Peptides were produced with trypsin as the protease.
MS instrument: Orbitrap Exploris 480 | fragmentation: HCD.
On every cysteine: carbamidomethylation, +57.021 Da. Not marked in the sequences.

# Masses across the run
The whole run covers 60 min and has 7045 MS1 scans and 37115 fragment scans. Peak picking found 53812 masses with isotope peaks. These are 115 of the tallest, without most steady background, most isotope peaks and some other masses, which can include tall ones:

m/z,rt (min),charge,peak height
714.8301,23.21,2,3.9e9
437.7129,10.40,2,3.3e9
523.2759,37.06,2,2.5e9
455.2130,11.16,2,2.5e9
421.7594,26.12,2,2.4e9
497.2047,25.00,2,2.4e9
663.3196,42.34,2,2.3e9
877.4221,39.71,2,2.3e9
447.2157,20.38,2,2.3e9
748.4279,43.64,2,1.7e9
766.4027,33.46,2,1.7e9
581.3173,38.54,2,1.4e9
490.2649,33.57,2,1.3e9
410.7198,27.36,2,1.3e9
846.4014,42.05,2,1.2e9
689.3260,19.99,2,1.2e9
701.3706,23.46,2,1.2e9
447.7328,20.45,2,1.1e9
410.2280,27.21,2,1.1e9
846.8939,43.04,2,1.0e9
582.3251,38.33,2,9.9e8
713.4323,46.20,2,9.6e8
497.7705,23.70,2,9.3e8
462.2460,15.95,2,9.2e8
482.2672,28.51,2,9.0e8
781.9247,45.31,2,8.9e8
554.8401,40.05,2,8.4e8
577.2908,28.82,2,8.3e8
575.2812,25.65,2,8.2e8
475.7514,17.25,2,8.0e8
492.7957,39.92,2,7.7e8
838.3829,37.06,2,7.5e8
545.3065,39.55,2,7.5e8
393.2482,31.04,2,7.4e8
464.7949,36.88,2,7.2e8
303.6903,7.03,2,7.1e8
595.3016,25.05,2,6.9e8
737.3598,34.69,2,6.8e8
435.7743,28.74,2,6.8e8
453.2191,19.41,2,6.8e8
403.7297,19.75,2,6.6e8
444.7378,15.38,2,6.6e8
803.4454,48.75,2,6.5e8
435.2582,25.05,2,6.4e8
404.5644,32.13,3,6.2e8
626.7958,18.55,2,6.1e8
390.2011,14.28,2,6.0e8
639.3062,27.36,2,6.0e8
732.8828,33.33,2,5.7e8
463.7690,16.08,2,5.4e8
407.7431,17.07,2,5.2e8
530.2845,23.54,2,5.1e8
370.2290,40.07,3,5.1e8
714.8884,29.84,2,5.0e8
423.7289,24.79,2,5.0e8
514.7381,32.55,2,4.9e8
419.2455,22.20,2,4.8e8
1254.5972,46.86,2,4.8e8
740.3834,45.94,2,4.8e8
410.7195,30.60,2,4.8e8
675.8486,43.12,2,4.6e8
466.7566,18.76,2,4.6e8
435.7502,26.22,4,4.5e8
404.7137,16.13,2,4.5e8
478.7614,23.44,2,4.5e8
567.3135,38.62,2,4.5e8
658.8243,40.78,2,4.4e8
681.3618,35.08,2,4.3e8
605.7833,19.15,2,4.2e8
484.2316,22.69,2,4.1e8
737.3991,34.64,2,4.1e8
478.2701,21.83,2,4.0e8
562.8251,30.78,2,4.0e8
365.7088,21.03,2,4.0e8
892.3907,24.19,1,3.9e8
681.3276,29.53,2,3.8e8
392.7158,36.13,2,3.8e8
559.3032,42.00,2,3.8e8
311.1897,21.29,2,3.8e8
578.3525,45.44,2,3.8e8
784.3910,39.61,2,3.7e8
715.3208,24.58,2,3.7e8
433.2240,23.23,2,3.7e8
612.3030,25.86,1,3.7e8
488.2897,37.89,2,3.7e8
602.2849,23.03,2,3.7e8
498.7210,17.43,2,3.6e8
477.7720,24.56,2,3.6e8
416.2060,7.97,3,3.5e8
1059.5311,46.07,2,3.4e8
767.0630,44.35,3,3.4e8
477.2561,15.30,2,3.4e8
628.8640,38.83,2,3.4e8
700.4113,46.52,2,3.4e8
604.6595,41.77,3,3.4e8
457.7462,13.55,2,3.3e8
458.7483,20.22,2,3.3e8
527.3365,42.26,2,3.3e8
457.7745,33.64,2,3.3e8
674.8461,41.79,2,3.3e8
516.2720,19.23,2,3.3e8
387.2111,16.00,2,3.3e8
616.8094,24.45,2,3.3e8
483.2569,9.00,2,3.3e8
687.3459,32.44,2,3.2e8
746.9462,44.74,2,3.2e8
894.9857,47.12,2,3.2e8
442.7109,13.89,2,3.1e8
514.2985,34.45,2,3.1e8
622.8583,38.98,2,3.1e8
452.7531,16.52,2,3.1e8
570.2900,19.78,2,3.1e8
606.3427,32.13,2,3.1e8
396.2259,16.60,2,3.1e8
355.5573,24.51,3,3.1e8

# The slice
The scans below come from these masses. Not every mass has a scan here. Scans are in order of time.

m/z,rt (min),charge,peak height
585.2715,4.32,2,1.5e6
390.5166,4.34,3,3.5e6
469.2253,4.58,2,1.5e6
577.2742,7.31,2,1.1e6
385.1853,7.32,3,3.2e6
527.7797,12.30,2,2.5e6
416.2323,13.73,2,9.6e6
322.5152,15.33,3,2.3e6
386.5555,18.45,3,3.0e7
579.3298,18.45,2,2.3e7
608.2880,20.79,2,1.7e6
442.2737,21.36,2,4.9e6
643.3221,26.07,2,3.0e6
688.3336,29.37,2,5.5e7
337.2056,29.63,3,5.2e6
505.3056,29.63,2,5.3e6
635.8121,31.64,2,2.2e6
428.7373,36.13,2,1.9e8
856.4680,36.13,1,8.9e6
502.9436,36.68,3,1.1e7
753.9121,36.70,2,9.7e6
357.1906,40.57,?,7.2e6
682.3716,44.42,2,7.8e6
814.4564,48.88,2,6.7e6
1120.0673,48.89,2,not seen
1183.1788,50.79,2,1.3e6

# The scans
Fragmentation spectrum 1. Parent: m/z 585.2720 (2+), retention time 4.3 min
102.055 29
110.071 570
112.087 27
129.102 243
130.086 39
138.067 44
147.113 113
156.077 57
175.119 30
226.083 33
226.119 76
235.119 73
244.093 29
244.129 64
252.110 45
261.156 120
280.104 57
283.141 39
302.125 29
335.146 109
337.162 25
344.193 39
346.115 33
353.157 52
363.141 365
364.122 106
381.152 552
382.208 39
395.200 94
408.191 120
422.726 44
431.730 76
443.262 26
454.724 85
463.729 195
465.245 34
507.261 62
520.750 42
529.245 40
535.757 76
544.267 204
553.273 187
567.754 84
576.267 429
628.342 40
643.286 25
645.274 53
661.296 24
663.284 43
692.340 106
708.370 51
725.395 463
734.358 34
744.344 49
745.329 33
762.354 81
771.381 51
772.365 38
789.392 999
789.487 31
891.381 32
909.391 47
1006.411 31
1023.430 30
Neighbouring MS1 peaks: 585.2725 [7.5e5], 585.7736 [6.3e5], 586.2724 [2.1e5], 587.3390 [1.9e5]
What each peak is:
147.113  y1 +K
261.156  y2 +N
408.191  y3 +M(+15.99)
507.261  y4 +V
692.340  y6 +GQ
789.392  y7 +P
395.200  y7 2+
463.729  y8 2+ +H
520.750  y9 2+ +N
244.093  b2 +EN
381.152  b3 +H
663.284  b6 +PGQ
762.354  b7 +V
909.391  b8 +M(+15.99)
1023.430  b9 +N
129.102  y1-H2O
130.086  y1-NH3
244.129  y2-NH3
344.193  y3-CH4SO
443.262  y4-CH4SO
628.342  y6-CH4SO
725.395  y7-CH4SO
772.365  y7-NH3
431.730  y8-CH4SO 2+
226.083  b2-H2O
363.141  b3-H2O
364.122  b3-NH3
645.274  b6-H2O
744.344  b7-H2O
745.329  b7-NH3
891.381  b8-H2O
1006.411  b9-NH3
102.055  a1
353.157  a3
734.358  a7
553.273  parent-CH4SO 2+
576.267  parent-H2O 2+
235.119  HP internal
252.110  NH internal
283.141  PGQ internal
382.208  PGQV internal
529.245  PGQVM(+15.99) internal
643.286  PGQVM(+15.99)N internal
110.071  imm(H)
Assignment: ENHPGQVM(+15.99)NK
Probability: 99%

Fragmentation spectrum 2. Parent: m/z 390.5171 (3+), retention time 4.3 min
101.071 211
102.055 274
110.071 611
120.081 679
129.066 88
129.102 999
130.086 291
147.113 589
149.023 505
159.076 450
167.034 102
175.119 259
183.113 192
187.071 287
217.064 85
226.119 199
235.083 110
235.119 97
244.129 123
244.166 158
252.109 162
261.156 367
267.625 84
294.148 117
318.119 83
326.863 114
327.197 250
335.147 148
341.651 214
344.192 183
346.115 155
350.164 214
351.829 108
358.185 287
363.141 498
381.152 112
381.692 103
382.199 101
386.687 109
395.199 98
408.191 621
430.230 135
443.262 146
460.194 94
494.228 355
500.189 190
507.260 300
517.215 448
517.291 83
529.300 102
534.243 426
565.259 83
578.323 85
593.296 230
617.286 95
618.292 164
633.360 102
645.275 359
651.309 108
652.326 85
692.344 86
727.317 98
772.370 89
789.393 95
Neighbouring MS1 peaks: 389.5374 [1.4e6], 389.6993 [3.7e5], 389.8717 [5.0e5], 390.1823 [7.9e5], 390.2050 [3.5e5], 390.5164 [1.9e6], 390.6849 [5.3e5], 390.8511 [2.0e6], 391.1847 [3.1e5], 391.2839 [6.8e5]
The same neutral mass as scan 1, in a different charge state and at about the same time. Shared peaks include that scan's b3, y1, y2, y3, y4, y6, y7 and y7 2+.
What each peak is:
147.113  y1 +K
261.156  y2 +N
408.191  y3 +M(+15.99)
507.260  y4 +V
692.344  y6 +GQ
789.393  y7 +P
395.199  y7 2+
381.152  b3 +ENH
129.102  y1-H2O
130.086  y1-NH3
244.129  y2-NH3
344.192  y3-CH4SO
443.262  y4-CH4SO
618.292  y5-NH3
772.370  y7-NH3
386.687  y7-NH3 2+
363.141  b3-H2O
460.194  b4-H2O
517.215  b5-H2O
645.275  b6-H2O
102.055  a1
101.071  imm(Q)
110.071  imm(H)
Assignment: ENHPGQVM(+15.99)NK
Probability: 99%

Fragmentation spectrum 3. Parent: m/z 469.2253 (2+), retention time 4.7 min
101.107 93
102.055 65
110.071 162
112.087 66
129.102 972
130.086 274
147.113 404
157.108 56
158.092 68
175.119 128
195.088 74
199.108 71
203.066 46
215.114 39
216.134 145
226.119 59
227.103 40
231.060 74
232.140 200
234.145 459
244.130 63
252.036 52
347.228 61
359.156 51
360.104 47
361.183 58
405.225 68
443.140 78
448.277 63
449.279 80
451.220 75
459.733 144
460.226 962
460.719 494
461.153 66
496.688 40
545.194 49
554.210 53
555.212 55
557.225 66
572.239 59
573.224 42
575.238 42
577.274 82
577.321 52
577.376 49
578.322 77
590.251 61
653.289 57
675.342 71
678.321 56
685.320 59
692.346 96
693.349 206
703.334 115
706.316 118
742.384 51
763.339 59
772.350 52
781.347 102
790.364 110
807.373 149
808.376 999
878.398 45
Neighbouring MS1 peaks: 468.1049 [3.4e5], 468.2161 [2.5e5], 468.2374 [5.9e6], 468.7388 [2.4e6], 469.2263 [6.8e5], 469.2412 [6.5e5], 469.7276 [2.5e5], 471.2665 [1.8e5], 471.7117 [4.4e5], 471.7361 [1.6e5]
What each peak is:
175.119  y1 +R
232.140  y2 +G
361.183  y3 +E
653.289  y5 +YE
781.347  y6 +Q
577.274  b4
706.316  b5 +E
763.339  b6 +G
157.108  y1-H2O
158.092  y1-NH3
215.114  y2-NH3
678.321  a5
460.226  parent-H2O 2+
460.719  parent-NH3 2+
102.055  imm(E)
112.087  imm(R-NH3)
Assignment: RQYEEGR
Probability: 90%
Probable co-eluting peptide: KDDETLSK (2+, m/z 468.24): y1 147.113, y2 234.145, b2 244.130, y3 347.228, b3 359.156, y4 448.277, y5 577.321, y6 692.346, y7 807.373

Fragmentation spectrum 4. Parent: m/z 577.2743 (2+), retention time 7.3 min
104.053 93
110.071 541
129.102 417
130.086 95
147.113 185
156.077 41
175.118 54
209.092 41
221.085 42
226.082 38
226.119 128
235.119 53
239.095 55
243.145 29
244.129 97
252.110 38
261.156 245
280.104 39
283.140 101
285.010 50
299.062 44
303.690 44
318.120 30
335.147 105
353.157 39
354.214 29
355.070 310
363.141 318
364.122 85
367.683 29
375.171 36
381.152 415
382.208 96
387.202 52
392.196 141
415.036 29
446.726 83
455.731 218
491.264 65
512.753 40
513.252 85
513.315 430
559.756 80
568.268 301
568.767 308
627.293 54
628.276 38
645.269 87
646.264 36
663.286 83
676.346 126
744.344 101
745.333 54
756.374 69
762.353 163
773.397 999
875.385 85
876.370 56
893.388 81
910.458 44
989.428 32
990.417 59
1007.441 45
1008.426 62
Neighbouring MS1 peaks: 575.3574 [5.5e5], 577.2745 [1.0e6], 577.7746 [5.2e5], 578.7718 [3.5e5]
Compared with scan 1, the neutral mass is about 16.00 Da lighter. The peaks in common include that scan's b3, b6, b7, y1 and y2. Shifted by that mass: scan 1's b8 to 893.388, b9 to 1007.441, y3 to 392.196, y4 to 491.264, y6 to 676.346.
What each peak is:
147.113  y1 +K
261.156  y2 +N
392.196  y3 +M
491.264  y4 +V
676.346  y6 +GQ
773.397  y7 +P
387.202  y7 2+
910.458  y8 +H
455.731  y8 2+
512.753  y9 2+ +N
381.152  b3 +ENH
663.286  b6 +PGQ
762.353  b7 +V
893.388  b8 +M
1007.441  b9 +N
129.102  y1-H2O
130.086  y1-NH3
243.145  y2-H2O
244.129  y2-NH3
375.171  y3-NH3
756.374  y7-NH3
226.082  b2-H2O
363.141  b3-H2O
364.122  b3-NH3
645.269  b6-H2O
646.264  b6-NH3
744.344  b7-H2O
745.333  b7-NH3
875.385  b8-H2O
876.370  b8-NH3
989.428  b9-H2O
990.417  b9-NH3
353.157  a3
568.268  parent-H2O 2+
235.119  HP internal
252.110  NH internal
283.140  PGQ internal
382.208  PGQV internal
513.252  PGQVM internal
627.293  PGQVMN internal
104.053  imm(M)
110.071  imm(H)
568.767  parent-H2O 2+ iso1
Assignment: ENHPGQVMNK
Probability: 99%

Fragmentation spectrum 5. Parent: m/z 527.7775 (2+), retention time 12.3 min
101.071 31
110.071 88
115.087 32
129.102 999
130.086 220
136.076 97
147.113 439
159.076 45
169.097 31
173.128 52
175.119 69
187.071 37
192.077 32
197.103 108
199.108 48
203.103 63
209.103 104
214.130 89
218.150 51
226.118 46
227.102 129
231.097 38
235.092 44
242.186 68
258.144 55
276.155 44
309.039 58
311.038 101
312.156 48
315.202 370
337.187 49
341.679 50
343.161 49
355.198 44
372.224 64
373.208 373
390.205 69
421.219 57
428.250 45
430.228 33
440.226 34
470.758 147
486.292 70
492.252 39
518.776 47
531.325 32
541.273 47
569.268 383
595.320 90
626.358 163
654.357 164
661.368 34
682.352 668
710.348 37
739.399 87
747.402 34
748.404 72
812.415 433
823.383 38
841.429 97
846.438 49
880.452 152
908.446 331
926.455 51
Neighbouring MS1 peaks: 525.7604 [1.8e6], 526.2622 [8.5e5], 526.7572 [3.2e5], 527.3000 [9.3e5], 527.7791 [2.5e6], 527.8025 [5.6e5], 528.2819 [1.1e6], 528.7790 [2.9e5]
What each peak is:
147.113  y1 +K
276.155  y2 +E
373.208  y3 +P
486.292  y4 +L
841.429  y7 +PEE
421.219  y7 2+
214.130  b2 +GR
440.226  b4 +PE
569.268  b5 +E
682.352  b6 +L
341.679  b6 2+
390.205  b7 2+ +P
908.446  b8 +E
129.102  y1-H2O
130.086  y1-NH3
258.144  y2-H2O
355.198  y3-H2O
197.103  b2-NH3
541.273  a5
654.357  a6
880.452  a8
518.776  parent-H2O 2+
199.108  PE-CO internal
227.102  PE internal
Assignment: GRPEELPEK
Probability: 99%

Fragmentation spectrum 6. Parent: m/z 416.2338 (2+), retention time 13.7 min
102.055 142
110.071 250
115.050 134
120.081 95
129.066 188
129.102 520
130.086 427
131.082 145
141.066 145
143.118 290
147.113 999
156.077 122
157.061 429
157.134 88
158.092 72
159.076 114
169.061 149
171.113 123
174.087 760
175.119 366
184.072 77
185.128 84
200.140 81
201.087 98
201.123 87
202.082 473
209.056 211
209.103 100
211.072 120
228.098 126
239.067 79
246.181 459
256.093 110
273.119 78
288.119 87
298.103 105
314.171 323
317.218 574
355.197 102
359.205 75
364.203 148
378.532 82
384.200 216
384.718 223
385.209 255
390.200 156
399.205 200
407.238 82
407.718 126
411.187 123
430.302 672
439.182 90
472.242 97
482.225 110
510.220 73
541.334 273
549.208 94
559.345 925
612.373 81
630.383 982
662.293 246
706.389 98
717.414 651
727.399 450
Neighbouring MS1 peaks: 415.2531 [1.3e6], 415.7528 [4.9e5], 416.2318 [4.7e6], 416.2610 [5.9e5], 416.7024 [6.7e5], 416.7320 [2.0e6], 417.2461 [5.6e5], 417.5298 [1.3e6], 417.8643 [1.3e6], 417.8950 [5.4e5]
What each peak is:
147.113  y1 +K
246.181  y2 +V
317.218  y3 +A
430.302  y4 +L
559.345  y5 +E
630.383  y6 +A
717.414  y7 +S
202.082  b2 +NS
273.119  b3 +A
129.102  y1-H2O
130.086  y1-NH3
541.334  y5-H2O
612.373  y6-H2O
184.072  b2-H2O
256.093  b3-NH3
174.087  a2
407.718  parent-NH3 2+
131.082  SA-CO internal
141.066  SA-H2O internal
143.118  AV-CO internal
157.134  LA-CO internal
159.076  SA internal
171.113  AV internal
185.128  LA internal
201.087  AE internal
288.119  SAE internal
314.171  AEL internal
385.209  AELA internal
102.055  imm(E)
Assignment: NSAELAVK
Probability: 99%

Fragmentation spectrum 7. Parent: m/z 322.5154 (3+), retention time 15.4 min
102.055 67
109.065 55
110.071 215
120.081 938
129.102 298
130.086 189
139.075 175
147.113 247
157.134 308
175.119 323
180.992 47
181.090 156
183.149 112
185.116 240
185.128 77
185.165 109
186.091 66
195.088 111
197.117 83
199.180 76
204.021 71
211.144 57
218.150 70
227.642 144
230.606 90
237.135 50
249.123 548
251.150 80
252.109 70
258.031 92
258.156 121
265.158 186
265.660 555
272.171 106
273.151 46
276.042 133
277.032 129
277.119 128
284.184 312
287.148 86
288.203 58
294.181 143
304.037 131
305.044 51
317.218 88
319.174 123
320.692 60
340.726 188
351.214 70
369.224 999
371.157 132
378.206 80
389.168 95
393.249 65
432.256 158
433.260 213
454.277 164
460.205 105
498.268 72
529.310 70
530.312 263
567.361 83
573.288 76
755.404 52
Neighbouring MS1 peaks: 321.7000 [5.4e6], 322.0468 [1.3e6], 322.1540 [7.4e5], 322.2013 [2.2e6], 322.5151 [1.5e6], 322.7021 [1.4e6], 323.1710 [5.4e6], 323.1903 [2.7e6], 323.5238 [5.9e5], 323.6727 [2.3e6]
What each peak is:
147.113  y1 +K
294.181  y2 +F
393.249  y3 +V
252.109  b2 +HN
389.168  b3 +H
195.088  b3 2+
460.205  b4 +A
230.606  b4 2+
573.288  b5 +L
287.148  b5 2+
129.102  y1-H2O
130.086  y1-NH3
371.157  b3-H2O
110.071  imm(H)
120.081  imm(F)
Assignment: HNHALVFK
Probability: 99%

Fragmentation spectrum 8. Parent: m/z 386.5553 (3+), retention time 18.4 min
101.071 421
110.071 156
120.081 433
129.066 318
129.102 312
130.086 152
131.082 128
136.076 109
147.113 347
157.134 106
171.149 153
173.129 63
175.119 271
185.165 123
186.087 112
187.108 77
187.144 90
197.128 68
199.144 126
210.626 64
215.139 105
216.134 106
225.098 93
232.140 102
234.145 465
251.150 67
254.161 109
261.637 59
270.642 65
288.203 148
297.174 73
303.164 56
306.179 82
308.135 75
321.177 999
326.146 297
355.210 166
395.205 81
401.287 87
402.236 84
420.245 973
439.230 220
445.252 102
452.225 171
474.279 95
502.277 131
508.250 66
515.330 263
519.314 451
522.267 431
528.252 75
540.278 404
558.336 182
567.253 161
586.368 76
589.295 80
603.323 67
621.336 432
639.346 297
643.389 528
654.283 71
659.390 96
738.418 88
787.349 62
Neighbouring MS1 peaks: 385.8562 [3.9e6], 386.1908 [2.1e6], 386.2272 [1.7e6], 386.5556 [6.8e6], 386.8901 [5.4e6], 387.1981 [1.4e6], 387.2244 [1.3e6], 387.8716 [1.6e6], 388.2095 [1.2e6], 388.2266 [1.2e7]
What each peak is:
147.113  y1 +K
234.145  y2 +S
321.177  y3 +S
420.245  y4 +V
210.626  y4 2+
519.314  y5 +V
326.146  b3 +TSH
439.230  b4 +I
540.278  b5 +T
270.642  b5 2+
639.346  b6 +V
738.418  b7 +V
129.102  y1-H2O
130.086  y1-NH3
216.134  y2-H2O
303.164  y3-H2O
402.236  y4-H2O
308.135  b3-H2O
522.267  b5-H2O
261.637  b5-H2O 2+
621.336  b6-H2O
171.149  VV-CO internal
187.108  VS internal
187.144  IT-CO internal
197.128  IT-H2O internal
199.144  VV internal
215.139  IT internal
225.098  SH internal
251.150  HI internal
110.071  imm(H)
Assignment: TSHITVVVSSK
Probability: 99%

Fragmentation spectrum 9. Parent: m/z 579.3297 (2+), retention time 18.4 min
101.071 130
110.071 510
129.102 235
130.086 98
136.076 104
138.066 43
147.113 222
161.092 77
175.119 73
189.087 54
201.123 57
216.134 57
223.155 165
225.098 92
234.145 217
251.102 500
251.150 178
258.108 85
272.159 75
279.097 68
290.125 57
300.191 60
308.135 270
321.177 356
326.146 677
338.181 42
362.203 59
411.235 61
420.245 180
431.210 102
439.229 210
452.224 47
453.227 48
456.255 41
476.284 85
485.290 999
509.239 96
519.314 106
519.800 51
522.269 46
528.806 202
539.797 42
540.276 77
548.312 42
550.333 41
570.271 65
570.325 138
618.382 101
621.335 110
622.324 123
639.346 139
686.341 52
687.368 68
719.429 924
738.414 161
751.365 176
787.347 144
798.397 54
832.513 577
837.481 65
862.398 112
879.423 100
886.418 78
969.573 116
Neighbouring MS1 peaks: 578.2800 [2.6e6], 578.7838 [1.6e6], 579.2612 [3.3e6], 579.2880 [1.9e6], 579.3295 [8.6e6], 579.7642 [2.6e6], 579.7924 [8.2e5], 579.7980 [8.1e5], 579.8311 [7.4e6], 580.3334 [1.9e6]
Same neutral mass as scan 8, at another charge and at about the same time. The peaks in common include that scan's b5, b6, b7, y1, y2, y3, y4 and y5.
What each peak is:
147.113  y1 +K
234.145  y2 +S
321.177  y3 +S
420.245  y4 +V
519.314  y5 +V
618.382  y6 +V
719.429  y7 +T
832.513  y8 +I
969.573  y9 +H
485.290  y9 2+
528.806  y10 2+ +S
189.087  b2 +TS
326.146  b3 +H
439.229  b4 +I
540.276  b5 +T
639.346  b6 +V
738.414  b7 +V
837.481  b8 +V
129.102  y1-H2O
130.086  y1-NH3
216.134  y2-H2O
476.284  y9-H2O 2+
519.800  y10-H2O 2+
308.135  b3-H2O
522.269  b5-H2O
621.335  b6-H2O
161.092  a2
411.235  a4
570.325  parent-H2O 2+
201.123  TV internal
223.155  HI-CO internal
225.098  SH internal
251.150  HI internal
300.191  TVV internal
338.181  SHI internal
110.071  imm(H)
Assignment: TSHITVVVSSK
Probability: 99%
Probable co-eluting peptide: DYQELM(+15.99)NTK (2+, m/z 579.26): b2 279.097, y3 362.203, y4 509.239, y5 622.324, y6 751.365, y7 879.423

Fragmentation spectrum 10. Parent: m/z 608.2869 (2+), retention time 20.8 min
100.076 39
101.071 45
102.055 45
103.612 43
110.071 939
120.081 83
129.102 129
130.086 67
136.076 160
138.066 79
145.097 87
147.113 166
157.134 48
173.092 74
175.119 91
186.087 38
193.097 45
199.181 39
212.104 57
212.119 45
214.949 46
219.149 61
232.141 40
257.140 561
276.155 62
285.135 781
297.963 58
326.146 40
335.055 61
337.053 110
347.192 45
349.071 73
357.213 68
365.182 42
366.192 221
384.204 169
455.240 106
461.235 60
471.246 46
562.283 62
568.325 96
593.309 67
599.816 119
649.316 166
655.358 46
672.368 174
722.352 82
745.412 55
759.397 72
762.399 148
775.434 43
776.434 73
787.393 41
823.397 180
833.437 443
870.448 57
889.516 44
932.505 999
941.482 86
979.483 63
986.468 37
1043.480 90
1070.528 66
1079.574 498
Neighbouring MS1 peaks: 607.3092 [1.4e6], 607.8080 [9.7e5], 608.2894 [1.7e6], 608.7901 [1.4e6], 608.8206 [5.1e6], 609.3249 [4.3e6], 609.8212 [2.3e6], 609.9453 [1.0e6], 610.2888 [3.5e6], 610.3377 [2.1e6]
What each peak is:
175.119  y1 +R
232.141  y2 +G
593.309  y5 +TM(+15.99)L
722.352  y6 +E
823.397  y7 +T
986.468  y8 +Y
1043.480  y9 +G
173.092  b2 +AT
759.397  y7-CH4SO
979.483  y9-CH4SO
212.104  b3-H2O
145.097  a2
102.055  imm(E)
136.076  imm(Y)
Assignment: ATGYTETM(+15.99)LGR
Probability: 90%
Probable co-eluting peptide: HFVALSTNAEK (2+, m/z 608.82): y1 147.113, y2 276.155, b2 285.135, y3 347.192, b3 384.204, b4 455.240, y4 461.235, y5 562.283, b5 568.325, y6 649.316, b6 655.358, y7 762.399, y8 833.437, b8 870.448, y9 932.505, b9 941.482, b10 1070.528, y10 1079.574

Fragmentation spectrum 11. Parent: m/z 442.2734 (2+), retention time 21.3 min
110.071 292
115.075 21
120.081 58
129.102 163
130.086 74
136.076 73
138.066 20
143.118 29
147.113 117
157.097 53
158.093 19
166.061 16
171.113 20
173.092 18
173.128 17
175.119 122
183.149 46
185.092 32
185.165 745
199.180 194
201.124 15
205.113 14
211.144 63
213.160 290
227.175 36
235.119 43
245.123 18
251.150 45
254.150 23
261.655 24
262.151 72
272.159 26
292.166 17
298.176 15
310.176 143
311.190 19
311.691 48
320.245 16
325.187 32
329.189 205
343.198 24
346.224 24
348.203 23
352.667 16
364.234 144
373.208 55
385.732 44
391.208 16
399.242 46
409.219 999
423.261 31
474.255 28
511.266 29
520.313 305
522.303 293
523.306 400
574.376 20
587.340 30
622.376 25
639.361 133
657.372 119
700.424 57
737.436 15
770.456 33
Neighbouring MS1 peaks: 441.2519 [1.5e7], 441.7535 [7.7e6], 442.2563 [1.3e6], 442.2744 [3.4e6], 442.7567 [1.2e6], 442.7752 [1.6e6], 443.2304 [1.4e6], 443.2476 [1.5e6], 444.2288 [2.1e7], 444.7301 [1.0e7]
What each peak is:
147.113  y1 +K
310.176  y2 +Y
423.261  y3 +I
520.313  y4 +P
657.372  y5 +H
329.189  y5 2+
770.456  y6 +L
385.732  y6 2+
227.175  b2 +LL
364.234  b3 +H
574.376  b5 +PI
737.436  b6 +Y
129.102  y1-H2O
130.086  y1-NH3
292.166  y2-H2O
346.224  b3-H2O
199.180  a2
348.203  LHP internal
511.266  HPIY internal
110.071  imm(H)
136.076  imm(Y)
Assignment: LLHPIYK
Probability: 99%

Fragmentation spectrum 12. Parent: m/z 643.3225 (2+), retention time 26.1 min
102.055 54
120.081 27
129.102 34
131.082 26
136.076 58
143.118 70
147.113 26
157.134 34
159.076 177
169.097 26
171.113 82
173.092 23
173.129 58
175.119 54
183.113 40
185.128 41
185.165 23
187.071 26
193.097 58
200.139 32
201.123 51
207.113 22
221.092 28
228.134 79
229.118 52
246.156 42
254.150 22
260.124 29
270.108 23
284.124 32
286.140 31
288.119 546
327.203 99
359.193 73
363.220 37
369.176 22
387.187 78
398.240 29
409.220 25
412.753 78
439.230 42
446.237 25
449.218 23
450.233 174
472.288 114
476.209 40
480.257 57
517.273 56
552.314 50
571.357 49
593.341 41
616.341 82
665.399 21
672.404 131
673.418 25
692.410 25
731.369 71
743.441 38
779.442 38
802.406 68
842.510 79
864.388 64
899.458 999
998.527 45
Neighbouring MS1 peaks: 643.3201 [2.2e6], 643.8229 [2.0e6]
What each peak is:
175.119  y1 +R
246.156  y2 +A
446.237  y4 +AQ(+0.98)
517.273  y5 +A
616.341  y6 +V
731.369  y7 +D
802.406  y8 +A
899.458  y9 +P
450.233  y9 2+
998.527  y10 +V
159.076  b2 +TG
288.119  b3 +E
387.187  b4 +V
270.108  b3-H2O
369.176  b4-H2O
131.082  a2
260.124  a3
359.193  a4
143.118  VA-CO internal
169.097  PA internal
171.113  VA internal
187.071  GE internal
201.123  EV-CO internal
229.118  EV internal
284.124  PAD internal
286.140  GEV internal
102.055  imm(E)
Assignment: TGEVPADVAAQ(+0.98)AR
Probability: 98%

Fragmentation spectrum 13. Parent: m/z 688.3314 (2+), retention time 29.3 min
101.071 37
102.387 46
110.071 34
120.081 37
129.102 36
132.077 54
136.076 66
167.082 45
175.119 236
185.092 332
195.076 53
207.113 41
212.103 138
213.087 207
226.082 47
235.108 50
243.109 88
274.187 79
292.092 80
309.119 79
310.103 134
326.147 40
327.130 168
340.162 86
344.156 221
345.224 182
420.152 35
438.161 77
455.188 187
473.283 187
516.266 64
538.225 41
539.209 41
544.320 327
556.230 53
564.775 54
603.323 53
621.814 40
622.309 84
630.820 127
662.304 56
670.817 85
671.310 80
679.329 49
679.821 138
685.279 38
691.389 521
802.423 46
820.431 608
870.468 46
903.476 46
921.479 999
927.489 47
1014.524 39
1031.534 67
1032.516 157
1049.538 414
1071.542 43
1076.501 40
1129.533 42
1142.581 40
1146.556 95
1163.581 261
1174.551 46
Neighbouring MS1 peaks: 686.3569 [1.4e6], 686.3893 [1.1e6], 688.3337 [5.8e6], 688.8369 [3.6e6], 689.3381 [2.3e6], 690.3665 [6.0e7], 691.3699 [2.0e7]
What each peak is:
175.119  y1 +R
274.187  y2 +V
345.224  y3 +A
473.283  y4 +Q
544.320  y5 +A
691.389  y6 +F
820.431  y7 +E
921.479  y8 +T
1049.538  y9 +Q
1163.581  y10 +N
630.820  y11 2+ +P
213.087  b2 +DP
327.130  b3 +N
455.188  b4 +Q
685.279  b6 +TE
802.423  y7-H2O
903.476  y8-H2O
1031.534  y9-H2O
1032.516  y9-NH3
516.266  y9-H2O 2+
1146.556  y10-NH3
621.814  y11-H2O 2+
622.309  y11-NH3 2+
195.076  b2-H2O
309.119  b3-H2O
310.103  b3-NH3
438.161  b4-NH3
538.225  b5-H2O
539.209  b5-NH3
185.092  a2
679.329  parent-H2O 2+
679.821  parent-NH3 2+
212.103  PN internal
243.109  NQ internal
326.147  NQT-H2O internal
340.162  PNQ internal
344.156  NQT internal
101.071  imm(Q)
120.081  imm(F)
Assignment: DPNQTEFAQAVR
Probability: 99%

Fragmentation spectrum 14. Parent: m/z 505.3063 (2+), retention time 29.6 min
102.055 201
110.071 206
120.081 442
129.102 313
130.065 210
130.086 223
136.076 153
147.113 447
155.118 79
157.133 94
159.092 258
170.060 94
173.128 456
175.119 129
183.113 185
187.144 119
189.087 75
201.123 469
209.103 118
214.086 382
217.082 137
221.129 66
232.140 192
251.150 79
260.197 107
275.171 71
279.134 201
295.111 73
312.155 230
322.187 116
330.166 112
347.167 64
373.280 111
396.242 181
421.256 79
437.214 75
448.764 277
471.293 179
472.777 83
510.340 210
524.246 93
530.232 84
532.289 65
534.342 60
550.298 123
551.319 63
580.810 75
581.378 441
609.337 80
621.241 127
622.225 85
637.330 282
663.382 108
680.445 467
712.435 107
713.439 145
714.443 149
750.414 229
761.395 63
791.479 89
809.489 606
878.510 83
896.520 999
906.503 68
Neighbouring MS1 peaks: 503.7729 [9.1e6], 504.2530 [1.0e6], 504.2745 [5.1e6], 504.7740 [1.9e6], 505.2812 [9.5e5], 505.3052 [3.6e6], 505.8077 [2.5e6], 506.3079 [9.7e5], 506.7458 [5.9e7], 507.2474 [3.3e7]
What each peak is:
147.113  y1 +K
260.197  y2 +L
373.280  y3 +L
510.340  y4 +H
581.378  y5 +A
680.445  y6 +V
809.489  y7 +E
896.520  y8 +S
448.764  y8 2+
201.123  b2 +LS
330.166  b3 +E
637.330  b6 +VAH
750.414  b7 +L
129.102  y1-H2O
130.086  y1-NH3
791.479  y7-H2O
396.242  y7-H2O 2+
878.510  y8-H2O
183.113  b2-H2O
312.155  b3-H2O
173.128  a2
609.337  a6
189.087  SE-CO internal
209.103  AH internal
217.082  SE internal
251.150  HL internal
322.187  AHL internal
421.256  VAHL internal
437.214  EVAH internal
102.055  imm(E)
110.071  imm(H)
Assignment: LSEVAHLLK
Probability: 99%

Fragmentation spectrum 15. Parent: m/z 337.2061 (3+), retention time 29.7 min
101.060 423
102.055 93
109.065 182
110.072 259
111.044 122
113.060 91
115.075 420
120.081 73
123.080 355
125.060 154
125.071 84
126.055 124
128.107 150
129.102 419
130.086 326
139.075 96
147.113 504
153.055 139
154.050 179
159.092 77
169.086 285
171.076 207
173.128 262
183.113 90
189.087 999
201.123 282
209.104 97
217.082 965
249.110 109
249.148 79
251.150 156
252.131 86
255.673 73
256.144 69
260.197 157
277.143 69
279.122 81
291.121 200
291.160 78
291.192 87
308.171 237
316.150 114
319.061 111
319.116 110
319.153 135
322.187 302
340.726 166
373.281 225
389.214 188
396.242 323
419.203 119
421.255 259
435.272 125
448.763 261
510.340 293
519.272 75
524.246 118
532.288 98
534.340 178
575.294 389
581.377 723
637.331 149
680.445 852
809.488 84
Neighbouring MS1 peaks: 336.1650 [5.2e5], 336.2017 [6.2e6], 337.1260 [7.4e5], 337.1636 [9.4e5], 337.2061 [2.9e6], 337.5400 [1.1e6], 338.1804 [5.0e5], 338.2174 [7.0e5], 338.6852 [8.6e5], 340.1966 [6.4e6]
Same neutral mass as scan 14, at another charge and at about the same time. Shared peaks include scan 14's y1, y2, y3, y4, y5, y6, y7 and y8 2+.
What each peak is:
147.113  y1 +K
260.197  y2 +L
373.281  y3 +L
510.340  y4 +H
255.673  y4 2+
581.377  y5 +A
291.192  y5 2+
680.445  y6 +V
340.726  y6 2+
809.488  y7 +E
448.763  y8 2+ +S
201.123  b2 +LS
637.331  b6
129.102  y1-H2O
130.086  y1-NH3
396.242  y7-H2O 2+
183.113  b2-H2O
173.128  a2
308.171  VAH internal
316.150  SEV internal
322.187  AHL internal
421.255  VAHL internal
435.272  AHLL internal
102.055  imm(E)
110.072  imm(H)
Assignment: LSEVAHLLK
Probability: 99%

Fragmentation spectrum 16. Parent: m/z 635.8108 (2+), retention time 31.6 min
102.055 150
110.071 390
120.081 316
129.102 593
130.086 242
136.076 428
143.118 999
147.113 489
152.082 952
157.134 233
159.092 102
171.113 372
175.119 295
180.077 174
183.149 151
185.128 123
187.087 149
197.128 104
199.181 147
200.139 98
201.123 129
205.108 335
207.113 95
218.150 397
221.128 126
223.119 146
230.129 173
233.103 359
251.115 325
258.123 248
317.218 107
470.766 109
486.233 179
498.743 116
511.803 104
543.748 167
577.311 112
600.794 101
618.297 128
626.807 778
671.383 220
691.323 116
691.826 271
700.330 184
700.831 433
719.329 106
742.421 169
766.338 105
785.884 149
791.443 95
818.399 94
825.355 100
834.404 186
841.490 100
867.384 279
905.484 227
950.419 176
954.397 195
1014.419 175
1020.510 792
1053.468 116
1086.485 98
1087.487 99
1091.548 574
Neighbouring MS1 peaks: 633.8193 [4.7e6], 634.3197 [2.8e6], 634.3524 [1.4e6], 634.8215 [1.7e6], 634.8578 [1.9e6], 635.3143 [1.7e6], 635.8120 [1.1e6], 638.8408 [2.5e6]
What each peak is:
147.113  y1 +K
218.150  y2 +A
317.218  y3 +V
834.404  y7
486.233  y8 2+ +H
1086.485  y9 +D
543.748  y9 2+
185.128  b2 +AL
825.355  b7
954.397  b8 +E
1053.468  b9 +V
129.102  y1-H2O
130.086  y1-NH3
200.139  y2-H2O
201.123  y2-NH3
157.134  a2
626.807  parent-H2O 2+
102.055  imm(E)
110.071  imm(H)
1087.487  y9 iso1
Assignment: ALDHCVEEVAK
Probability: 99%

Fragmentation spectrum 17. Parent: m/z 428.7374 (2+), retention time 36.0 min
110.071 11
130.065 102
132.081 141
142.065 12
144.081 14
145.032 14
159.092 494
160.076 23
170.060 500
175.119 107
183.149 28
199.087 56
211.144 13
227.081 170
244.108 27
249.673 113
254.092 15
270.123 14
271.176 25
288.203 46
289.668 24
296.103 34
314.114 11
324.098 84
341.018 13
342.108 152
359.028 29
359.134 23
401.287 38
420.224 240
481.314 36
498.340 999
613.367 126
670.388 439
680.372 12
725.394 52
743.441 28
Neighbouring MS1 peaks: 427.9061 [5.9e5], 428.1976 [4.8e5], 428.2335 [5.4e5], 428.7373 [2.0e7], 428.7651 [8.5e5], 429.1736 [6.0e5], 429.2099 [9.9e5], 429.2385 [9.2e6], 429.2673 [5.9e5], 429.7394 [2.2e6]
What each peak is:
175.119  y1 +R
288.203  y2 +L
401.287  y3 +I
498.340  y4 +P
249.673  y4 2+
613.367  y5 +D
670.388  y6 +G
244.108  b2 +WG
359.134  b3 +D
271.176  y2-NH3
481.314  y4-NH3
420.224  parent-NH3 2+
183.149  PI-CO internal
211.144  PI internal
159.092  imm(W)
Assignment: WGDPILR
Probability: 99%

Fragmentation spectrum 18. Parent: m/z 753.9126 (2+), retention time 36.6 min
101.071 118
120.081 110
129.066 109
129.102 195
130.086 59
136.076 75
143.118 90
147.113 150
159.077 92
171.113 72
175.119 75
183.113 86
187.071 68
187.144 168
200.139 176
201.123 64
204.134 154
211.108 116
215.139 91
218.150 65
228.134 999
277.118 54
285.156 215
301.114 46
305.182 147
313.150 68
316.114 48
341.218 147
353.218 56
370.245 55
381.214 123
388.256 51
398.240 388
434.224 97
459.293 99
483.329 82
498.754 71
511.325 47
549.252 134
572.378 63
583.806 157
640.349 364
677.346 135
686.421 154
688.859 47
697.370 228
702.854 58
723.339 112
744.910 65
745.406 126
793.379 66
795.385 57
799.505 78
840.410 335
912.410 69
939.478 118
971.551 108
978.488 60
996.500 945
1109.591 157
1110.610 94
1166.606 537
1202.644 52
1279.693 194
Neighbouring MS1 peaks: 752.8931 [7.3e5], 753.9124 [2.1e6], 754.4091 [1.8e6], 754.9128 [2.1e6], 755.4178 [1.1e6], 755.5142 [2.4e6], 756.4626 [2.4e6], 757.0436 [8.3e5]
What each peak is:
147.113  y1 +K
204.134  y2 +G
305.182  y3 +T
434.224  y4 +E
549.252  y5 +D
677.346  y6 +K
840.410  y7 +Y
939.478  y8 +V
996.500  y9 +G
498.754  y9 2+
1109.591  y10 +I
1166.606  y11 +G
583.806  y11 2+
1279.693  y12 +L
640.349  y12 2+
697.370  y13 2+ +N
228.134  b2 +IN
341.218  b3 +L
398.240  b4 +G
511.325  b5 +I
1202.644  b11
129.102  y1-H2O
130.086  y1-NH3
978.488  y9-H2O
688.859  y13-NH3 2+
211.108  b2-NH3
381.214  b4-NH3
200.139  a2
370.245  a4
483.329  a5
744.910  parent-H2O 2+
745.406  parent-NH3 2+
143.118  LG-CO internal
159.077  TG internal
171.113  LG internal
285.156  NLG internal
136.076  imm(Y)
Assignment: INLGIGVYKDETGK
Probability: 99%

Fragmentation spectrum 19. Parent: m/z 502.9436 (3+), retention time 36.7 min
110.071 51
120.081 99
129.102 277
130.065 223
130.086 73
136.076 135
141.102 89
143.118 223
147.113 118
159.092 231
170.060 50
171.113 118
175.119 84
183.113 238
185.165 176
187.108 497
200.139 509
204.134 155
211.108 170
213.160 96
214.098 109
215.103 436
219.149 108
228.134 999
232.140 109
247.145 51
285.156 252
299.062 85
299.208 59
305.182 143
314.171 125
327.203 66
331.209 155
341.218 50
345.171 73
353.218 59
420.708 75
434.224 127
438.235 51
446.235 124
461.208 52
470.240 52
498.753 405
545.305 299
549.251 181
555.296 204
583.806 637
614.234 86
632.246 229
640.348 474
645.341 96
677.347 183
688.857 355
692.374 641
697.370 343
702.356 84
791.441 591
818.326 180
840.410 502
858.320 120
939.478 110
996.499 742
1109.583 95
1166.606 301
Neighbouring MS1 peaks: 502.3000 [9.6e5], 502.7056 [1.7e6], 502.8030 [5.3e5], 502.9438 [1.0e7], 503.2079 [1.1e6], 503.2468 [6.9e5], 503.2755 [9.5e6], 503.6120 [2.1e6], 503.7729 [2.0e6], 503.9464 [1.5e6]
Same neutral mass as scan 18, at another charge and at about the same time. The peaks in common include scan 18's y8, y9, y9 2+, y10, y11, y11 2+, y12 2+ and y13 2+.
What each peak is:
147.113  y1 +K
204.134  y2 +G
305.182  y3 +T
434.224  y4 +E
549.251  y5 +D
677.347  y6 +K
840.410  y7 +Y
420.708  y7 2+
939.478  y8 +V
470.240  y8 2+
996.499  y9 +G
498.753  y9 2+
1109.583  y10 +I
555.296  y10 2+
1166.606  y11 +G
583.806  y11 2+
640.348  y12 2+ +L
697.370  y13 2+ +N
228.134  b2 +IN
341.218  b3 +L
129.102  y1-H2O
130.086  y1-NH3
187.108  y2-NH3
688.857  y13-NH3 2+
211.108  b2-NH3
200.139  a2
143.118  LG-CO internal
171.113  LG internal
285.156  NLG internal
327.203  GIGV internal
136.076  imm(Y)
Assignment: INLGIGVYKDETGK
Probability: 99%

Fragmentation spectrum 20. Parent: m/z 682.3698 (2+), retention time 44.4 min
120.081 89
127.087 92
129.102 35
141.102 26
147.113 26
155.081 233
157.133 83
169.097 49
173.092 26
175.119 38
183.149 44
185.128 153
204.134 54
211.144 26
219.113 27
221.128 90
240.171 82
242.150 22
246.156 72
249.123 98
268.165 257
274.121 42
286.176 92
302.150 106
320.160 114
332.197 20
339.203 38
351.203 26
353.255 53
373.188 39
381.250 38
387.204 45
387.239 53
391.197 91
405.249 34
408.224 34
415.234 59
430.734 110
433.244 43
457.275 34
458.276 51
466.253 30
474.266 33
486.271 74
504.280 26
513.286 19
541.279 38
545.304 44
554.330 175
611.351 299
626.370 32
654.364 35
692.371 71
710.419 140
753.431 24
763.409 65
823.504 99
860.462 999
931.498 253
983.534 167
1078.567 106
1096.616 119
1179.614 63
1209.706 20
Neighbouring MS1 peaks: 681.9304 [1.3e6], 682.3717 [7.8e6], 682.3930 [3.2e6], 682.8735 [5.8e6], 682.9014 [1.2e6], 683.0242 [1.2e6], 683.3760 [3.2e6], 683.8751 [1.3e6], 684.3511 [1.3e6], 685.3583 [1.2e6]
What each peak is:
175.119  y1 +R
246.156  y2 +A
474.266  y4 +VE
545.304  y5 +A
692.371  y6 +F
763.409  y7 +A
860.462  y8 +P
430.734  y8 2+
931.498  y9 +A
466.253  y9 2+
1078.567  y10 +F
1179.614  y11 +T
185.128  b2 +LA
286.176  b3 +T
433.244  b4 +F
504.280  b5 +A
268.165  b3-H2O
415.234  b4-H2O
486.271  b5-H2O
654.364  b7-H2O
157.133  a2
405.249  a4
141.102  AP-CO internal
169.097  AP internal
173.092  AT internal
219.113  FA internal
221.128  TF-CO internal
249.123  TF internal
302.150  ATF-H2O internal
320.160  ATF internal
387.204  FAPA internal
391.197  ATFA internal
120.081  imm(F)
Assignment: LATFAPAFAVEAR
Probability: 99%
Probable co-eluting peptide: GPILCLVGPPGVGK (2+, m/z 682.39): y1 147.113, b2 155.081, y2 204.134, b4 381.250, y5 457.275, b5 541.279, y6 554.330, y7 611.351, y8 710.419, b7 753.431, y9 823.504, y10 983.534, y11 1096.616, y12 1209.706

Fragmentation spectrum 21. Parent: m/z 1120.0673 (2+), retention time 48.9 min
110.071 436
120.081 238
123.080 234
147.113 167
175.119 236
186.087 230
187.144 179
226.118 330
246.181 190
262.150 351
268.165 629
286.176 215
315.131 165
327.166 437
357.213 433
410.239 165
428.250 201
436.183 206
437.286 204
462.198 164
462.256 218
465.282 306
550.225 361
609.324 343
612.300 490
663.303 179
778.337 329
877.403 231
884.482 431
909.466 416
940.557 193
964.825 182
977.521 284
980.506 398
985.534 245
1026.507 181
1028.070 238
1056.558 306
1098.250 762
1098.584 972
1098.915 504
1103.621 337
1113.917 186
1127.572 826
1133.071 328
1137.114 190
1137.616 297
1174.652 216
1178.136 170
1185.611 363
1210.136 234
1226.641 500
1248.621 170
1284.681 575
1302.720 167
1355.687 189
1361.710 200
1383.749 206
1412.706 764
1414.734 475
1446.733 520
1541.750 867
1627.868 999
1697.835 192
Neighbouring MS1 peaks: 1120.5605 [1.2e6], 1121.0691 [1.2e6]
What each peak is:
147.113  y1 +K
246.181  y2 +V
462.256  y4 +SE
609.324  y5 +F
909.466  y8 +SNV
980.506  y9 +A
1127.572  y10 +F
1226.641  y11 +V
1355.687  y12 +E
1412.706  y13 +G
1541.750  y14 +E
1697.835  y16 +GV
286.176  b3 +ATL
357.213  b4 +A
428.250  b5 +A
268.165  b3-H2O
410.239  b5-H2O
120.081  imm(F)
Assignment: ATLAANGVEGEVFASNVFSEVK
Probability: 99%

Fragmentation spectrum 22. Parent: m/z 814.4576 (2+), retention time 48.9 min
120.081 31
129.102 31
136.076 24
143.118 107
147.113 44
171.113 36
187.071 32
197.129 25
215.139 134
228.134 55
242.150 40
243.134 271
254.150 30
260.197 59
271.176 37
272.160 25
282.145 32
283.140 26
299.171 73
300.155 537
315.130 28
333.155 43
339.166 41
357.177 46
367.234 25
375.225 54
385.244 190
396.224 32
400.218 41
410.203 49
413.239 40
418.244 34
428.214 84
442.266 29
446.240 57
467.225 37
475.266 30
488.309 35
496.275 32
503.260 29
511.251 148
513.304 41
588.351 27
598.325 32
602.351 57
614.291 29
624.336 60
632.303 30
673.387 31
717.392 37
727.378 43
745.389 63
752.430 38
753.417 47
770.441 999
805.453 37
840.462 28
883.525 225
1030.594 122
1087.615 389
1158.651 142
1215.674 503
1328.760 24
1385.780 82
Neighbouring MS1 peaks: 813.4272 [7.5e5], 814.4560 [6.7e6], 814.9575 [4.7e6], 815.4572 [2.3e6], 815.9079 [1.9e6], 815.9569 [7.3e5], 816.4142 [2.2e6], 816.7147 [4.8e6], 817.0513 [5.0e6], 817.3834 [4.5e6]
What each peak is:
147.113  y1 +K
260.197  y2 +L
375.225  y3 +D
488.309  y4 +L
602.351  y5 +N
673.387  y6 +A
770.441  y7 +P
883.525  y8 +I
442.266  y8 2+
1030.594  y9 +F
1087.615  y10 +G
1158.651  y11 +A
1215.674  y12 +G
1328.760  y13 +I
1385.780  y14 +G
243.134  b2 +IQ(+0.98)
300.155  b3 +G
413.239  b4 +I
598.325  b7 +GAG
745.389  b8 +F
129.102  y1-H2O
752.430  y7-H2O
753.417  y7-NH3
282.145  b3-H2O
727.378  b8-H2O
840.462  b9-H2O
215.139  a2
272.160  a3
385.244  a4
717.392  a8
805.453  parent-H2O 2+
143.118  GI-CO internal
171.113  GI internal
187.071  Q(+0.98)G internal
228.134  NL internal
242.150  IGA internal
283.140  PAN internal
299.171  ANL internal
333.155  GAGF internal
357.177  Q(+0.98)GIG internal
396.224  IPAN internal
511.251  PANLD internal
624.336  PANLDL internal
120.081  imm(F)
Assignment: IQ(+0.98)GIGAGFIPANLDLK
Probability: 98%

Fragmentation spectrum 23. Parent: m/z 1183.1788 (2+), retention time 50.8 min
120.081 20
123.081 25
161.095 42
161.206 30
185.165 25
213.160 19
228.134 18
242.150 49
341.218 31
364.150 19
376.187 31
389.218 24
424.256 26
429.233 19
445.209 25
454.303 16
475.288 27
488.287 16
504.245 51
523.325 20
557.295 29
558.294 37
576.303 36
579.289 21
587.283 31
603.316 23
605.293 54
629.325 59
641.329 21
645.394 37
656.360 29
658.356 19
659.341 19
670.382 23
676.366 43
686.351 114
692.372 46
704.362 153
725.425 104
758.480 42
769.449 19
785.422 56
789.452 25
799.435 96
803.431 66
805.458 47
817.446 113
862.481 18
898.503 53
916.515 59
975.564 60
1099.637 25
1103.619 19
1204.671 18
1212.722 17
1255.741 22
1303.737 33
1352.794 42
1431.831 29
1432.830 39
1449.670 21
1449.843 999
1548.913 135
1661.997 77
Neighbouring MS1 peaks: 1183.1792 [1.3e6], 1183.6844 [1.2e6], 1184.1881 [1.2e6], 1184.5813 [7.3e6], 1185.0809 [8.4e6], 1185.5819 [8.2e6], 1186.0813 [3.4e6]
What each peak is:
475.288  y5
645.394  y7 +GI
758.480  y8 +L
1255.741  y13
1352.794  y14 +P
1449.843  y15 +P
725.425  y15 2+
1548.913  y16 +V
1661.997  y17 +I
242.150  b3 +GAL
389.218  b4 +F
504.245  b5 +D
605.293  b6 +T
704.362  b7 +V
817.446  b8 +I
916.515  b9 +V
1431.831  y15-H2O
587.283  b6-H2O
686.351  b7-H2O
799.435  b8-H2O
898.503  b9-H2O
676.366  a7
789.452  a8
185.165  VI-CO internal
213.160  VI internal
228.134  GIG internal
341.218  LGIG internal
364.150  FDT internal
376.187  LFD internal
429.233  DTVI internal
579.289  PPNQAA internal
120.081  imm(F)
1432.830  y15-H2O iso1
Assignment: GALFDTVIVPPNQAAILGIGATVK
Probability: 99%

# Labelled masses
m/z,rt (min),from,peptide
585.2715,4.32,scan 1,ENHPGQVM(+15.99)NK
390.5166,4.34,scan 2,ENHPGQVM(+15.99)NK
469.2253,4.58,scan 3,RQYEEGR
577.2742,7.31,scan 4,ENHPGQVMNK
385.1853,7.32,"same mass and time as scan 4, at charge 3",ENHPGQVMNK
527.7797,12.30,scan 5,GRPEELPEK
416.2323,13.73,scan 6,NSAELAVK
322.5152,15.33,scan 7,HNHALVFK
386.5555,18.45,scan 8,TSHITVVVSSK
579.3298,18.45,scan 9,TSHITVVVSSK
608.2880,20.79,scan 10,ATGYTETM(+15.99)LGR
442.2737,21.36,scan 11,LLHPIYK
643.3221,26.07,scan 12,TGEVPADVAAQ(+0.98)AR
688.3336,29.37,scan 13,DPNQTEFAQAVR
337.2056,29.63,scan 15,LSEVAHLLK
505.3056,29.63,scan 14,LSEVAHLLK
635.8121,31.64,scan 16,ALDHCVEEVAK
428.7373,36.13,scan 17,WGDPILR
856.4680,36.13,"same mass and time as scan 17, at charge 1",WGDPILR
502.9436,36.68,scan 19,INLGIGVYKDETGK
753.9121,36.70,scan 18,INLGIGVYKDETGK
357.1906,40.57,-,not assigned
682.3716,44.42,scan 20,LATFAPAFAVEAR
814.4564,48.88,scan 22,IQ(+0.98)GIGAGFIPANLDLK
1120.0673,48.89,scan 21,ATLAANGVEGEVFASNVFSEVK
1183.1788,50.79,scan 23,GALFDTVIVPPNQAAILGIGATVK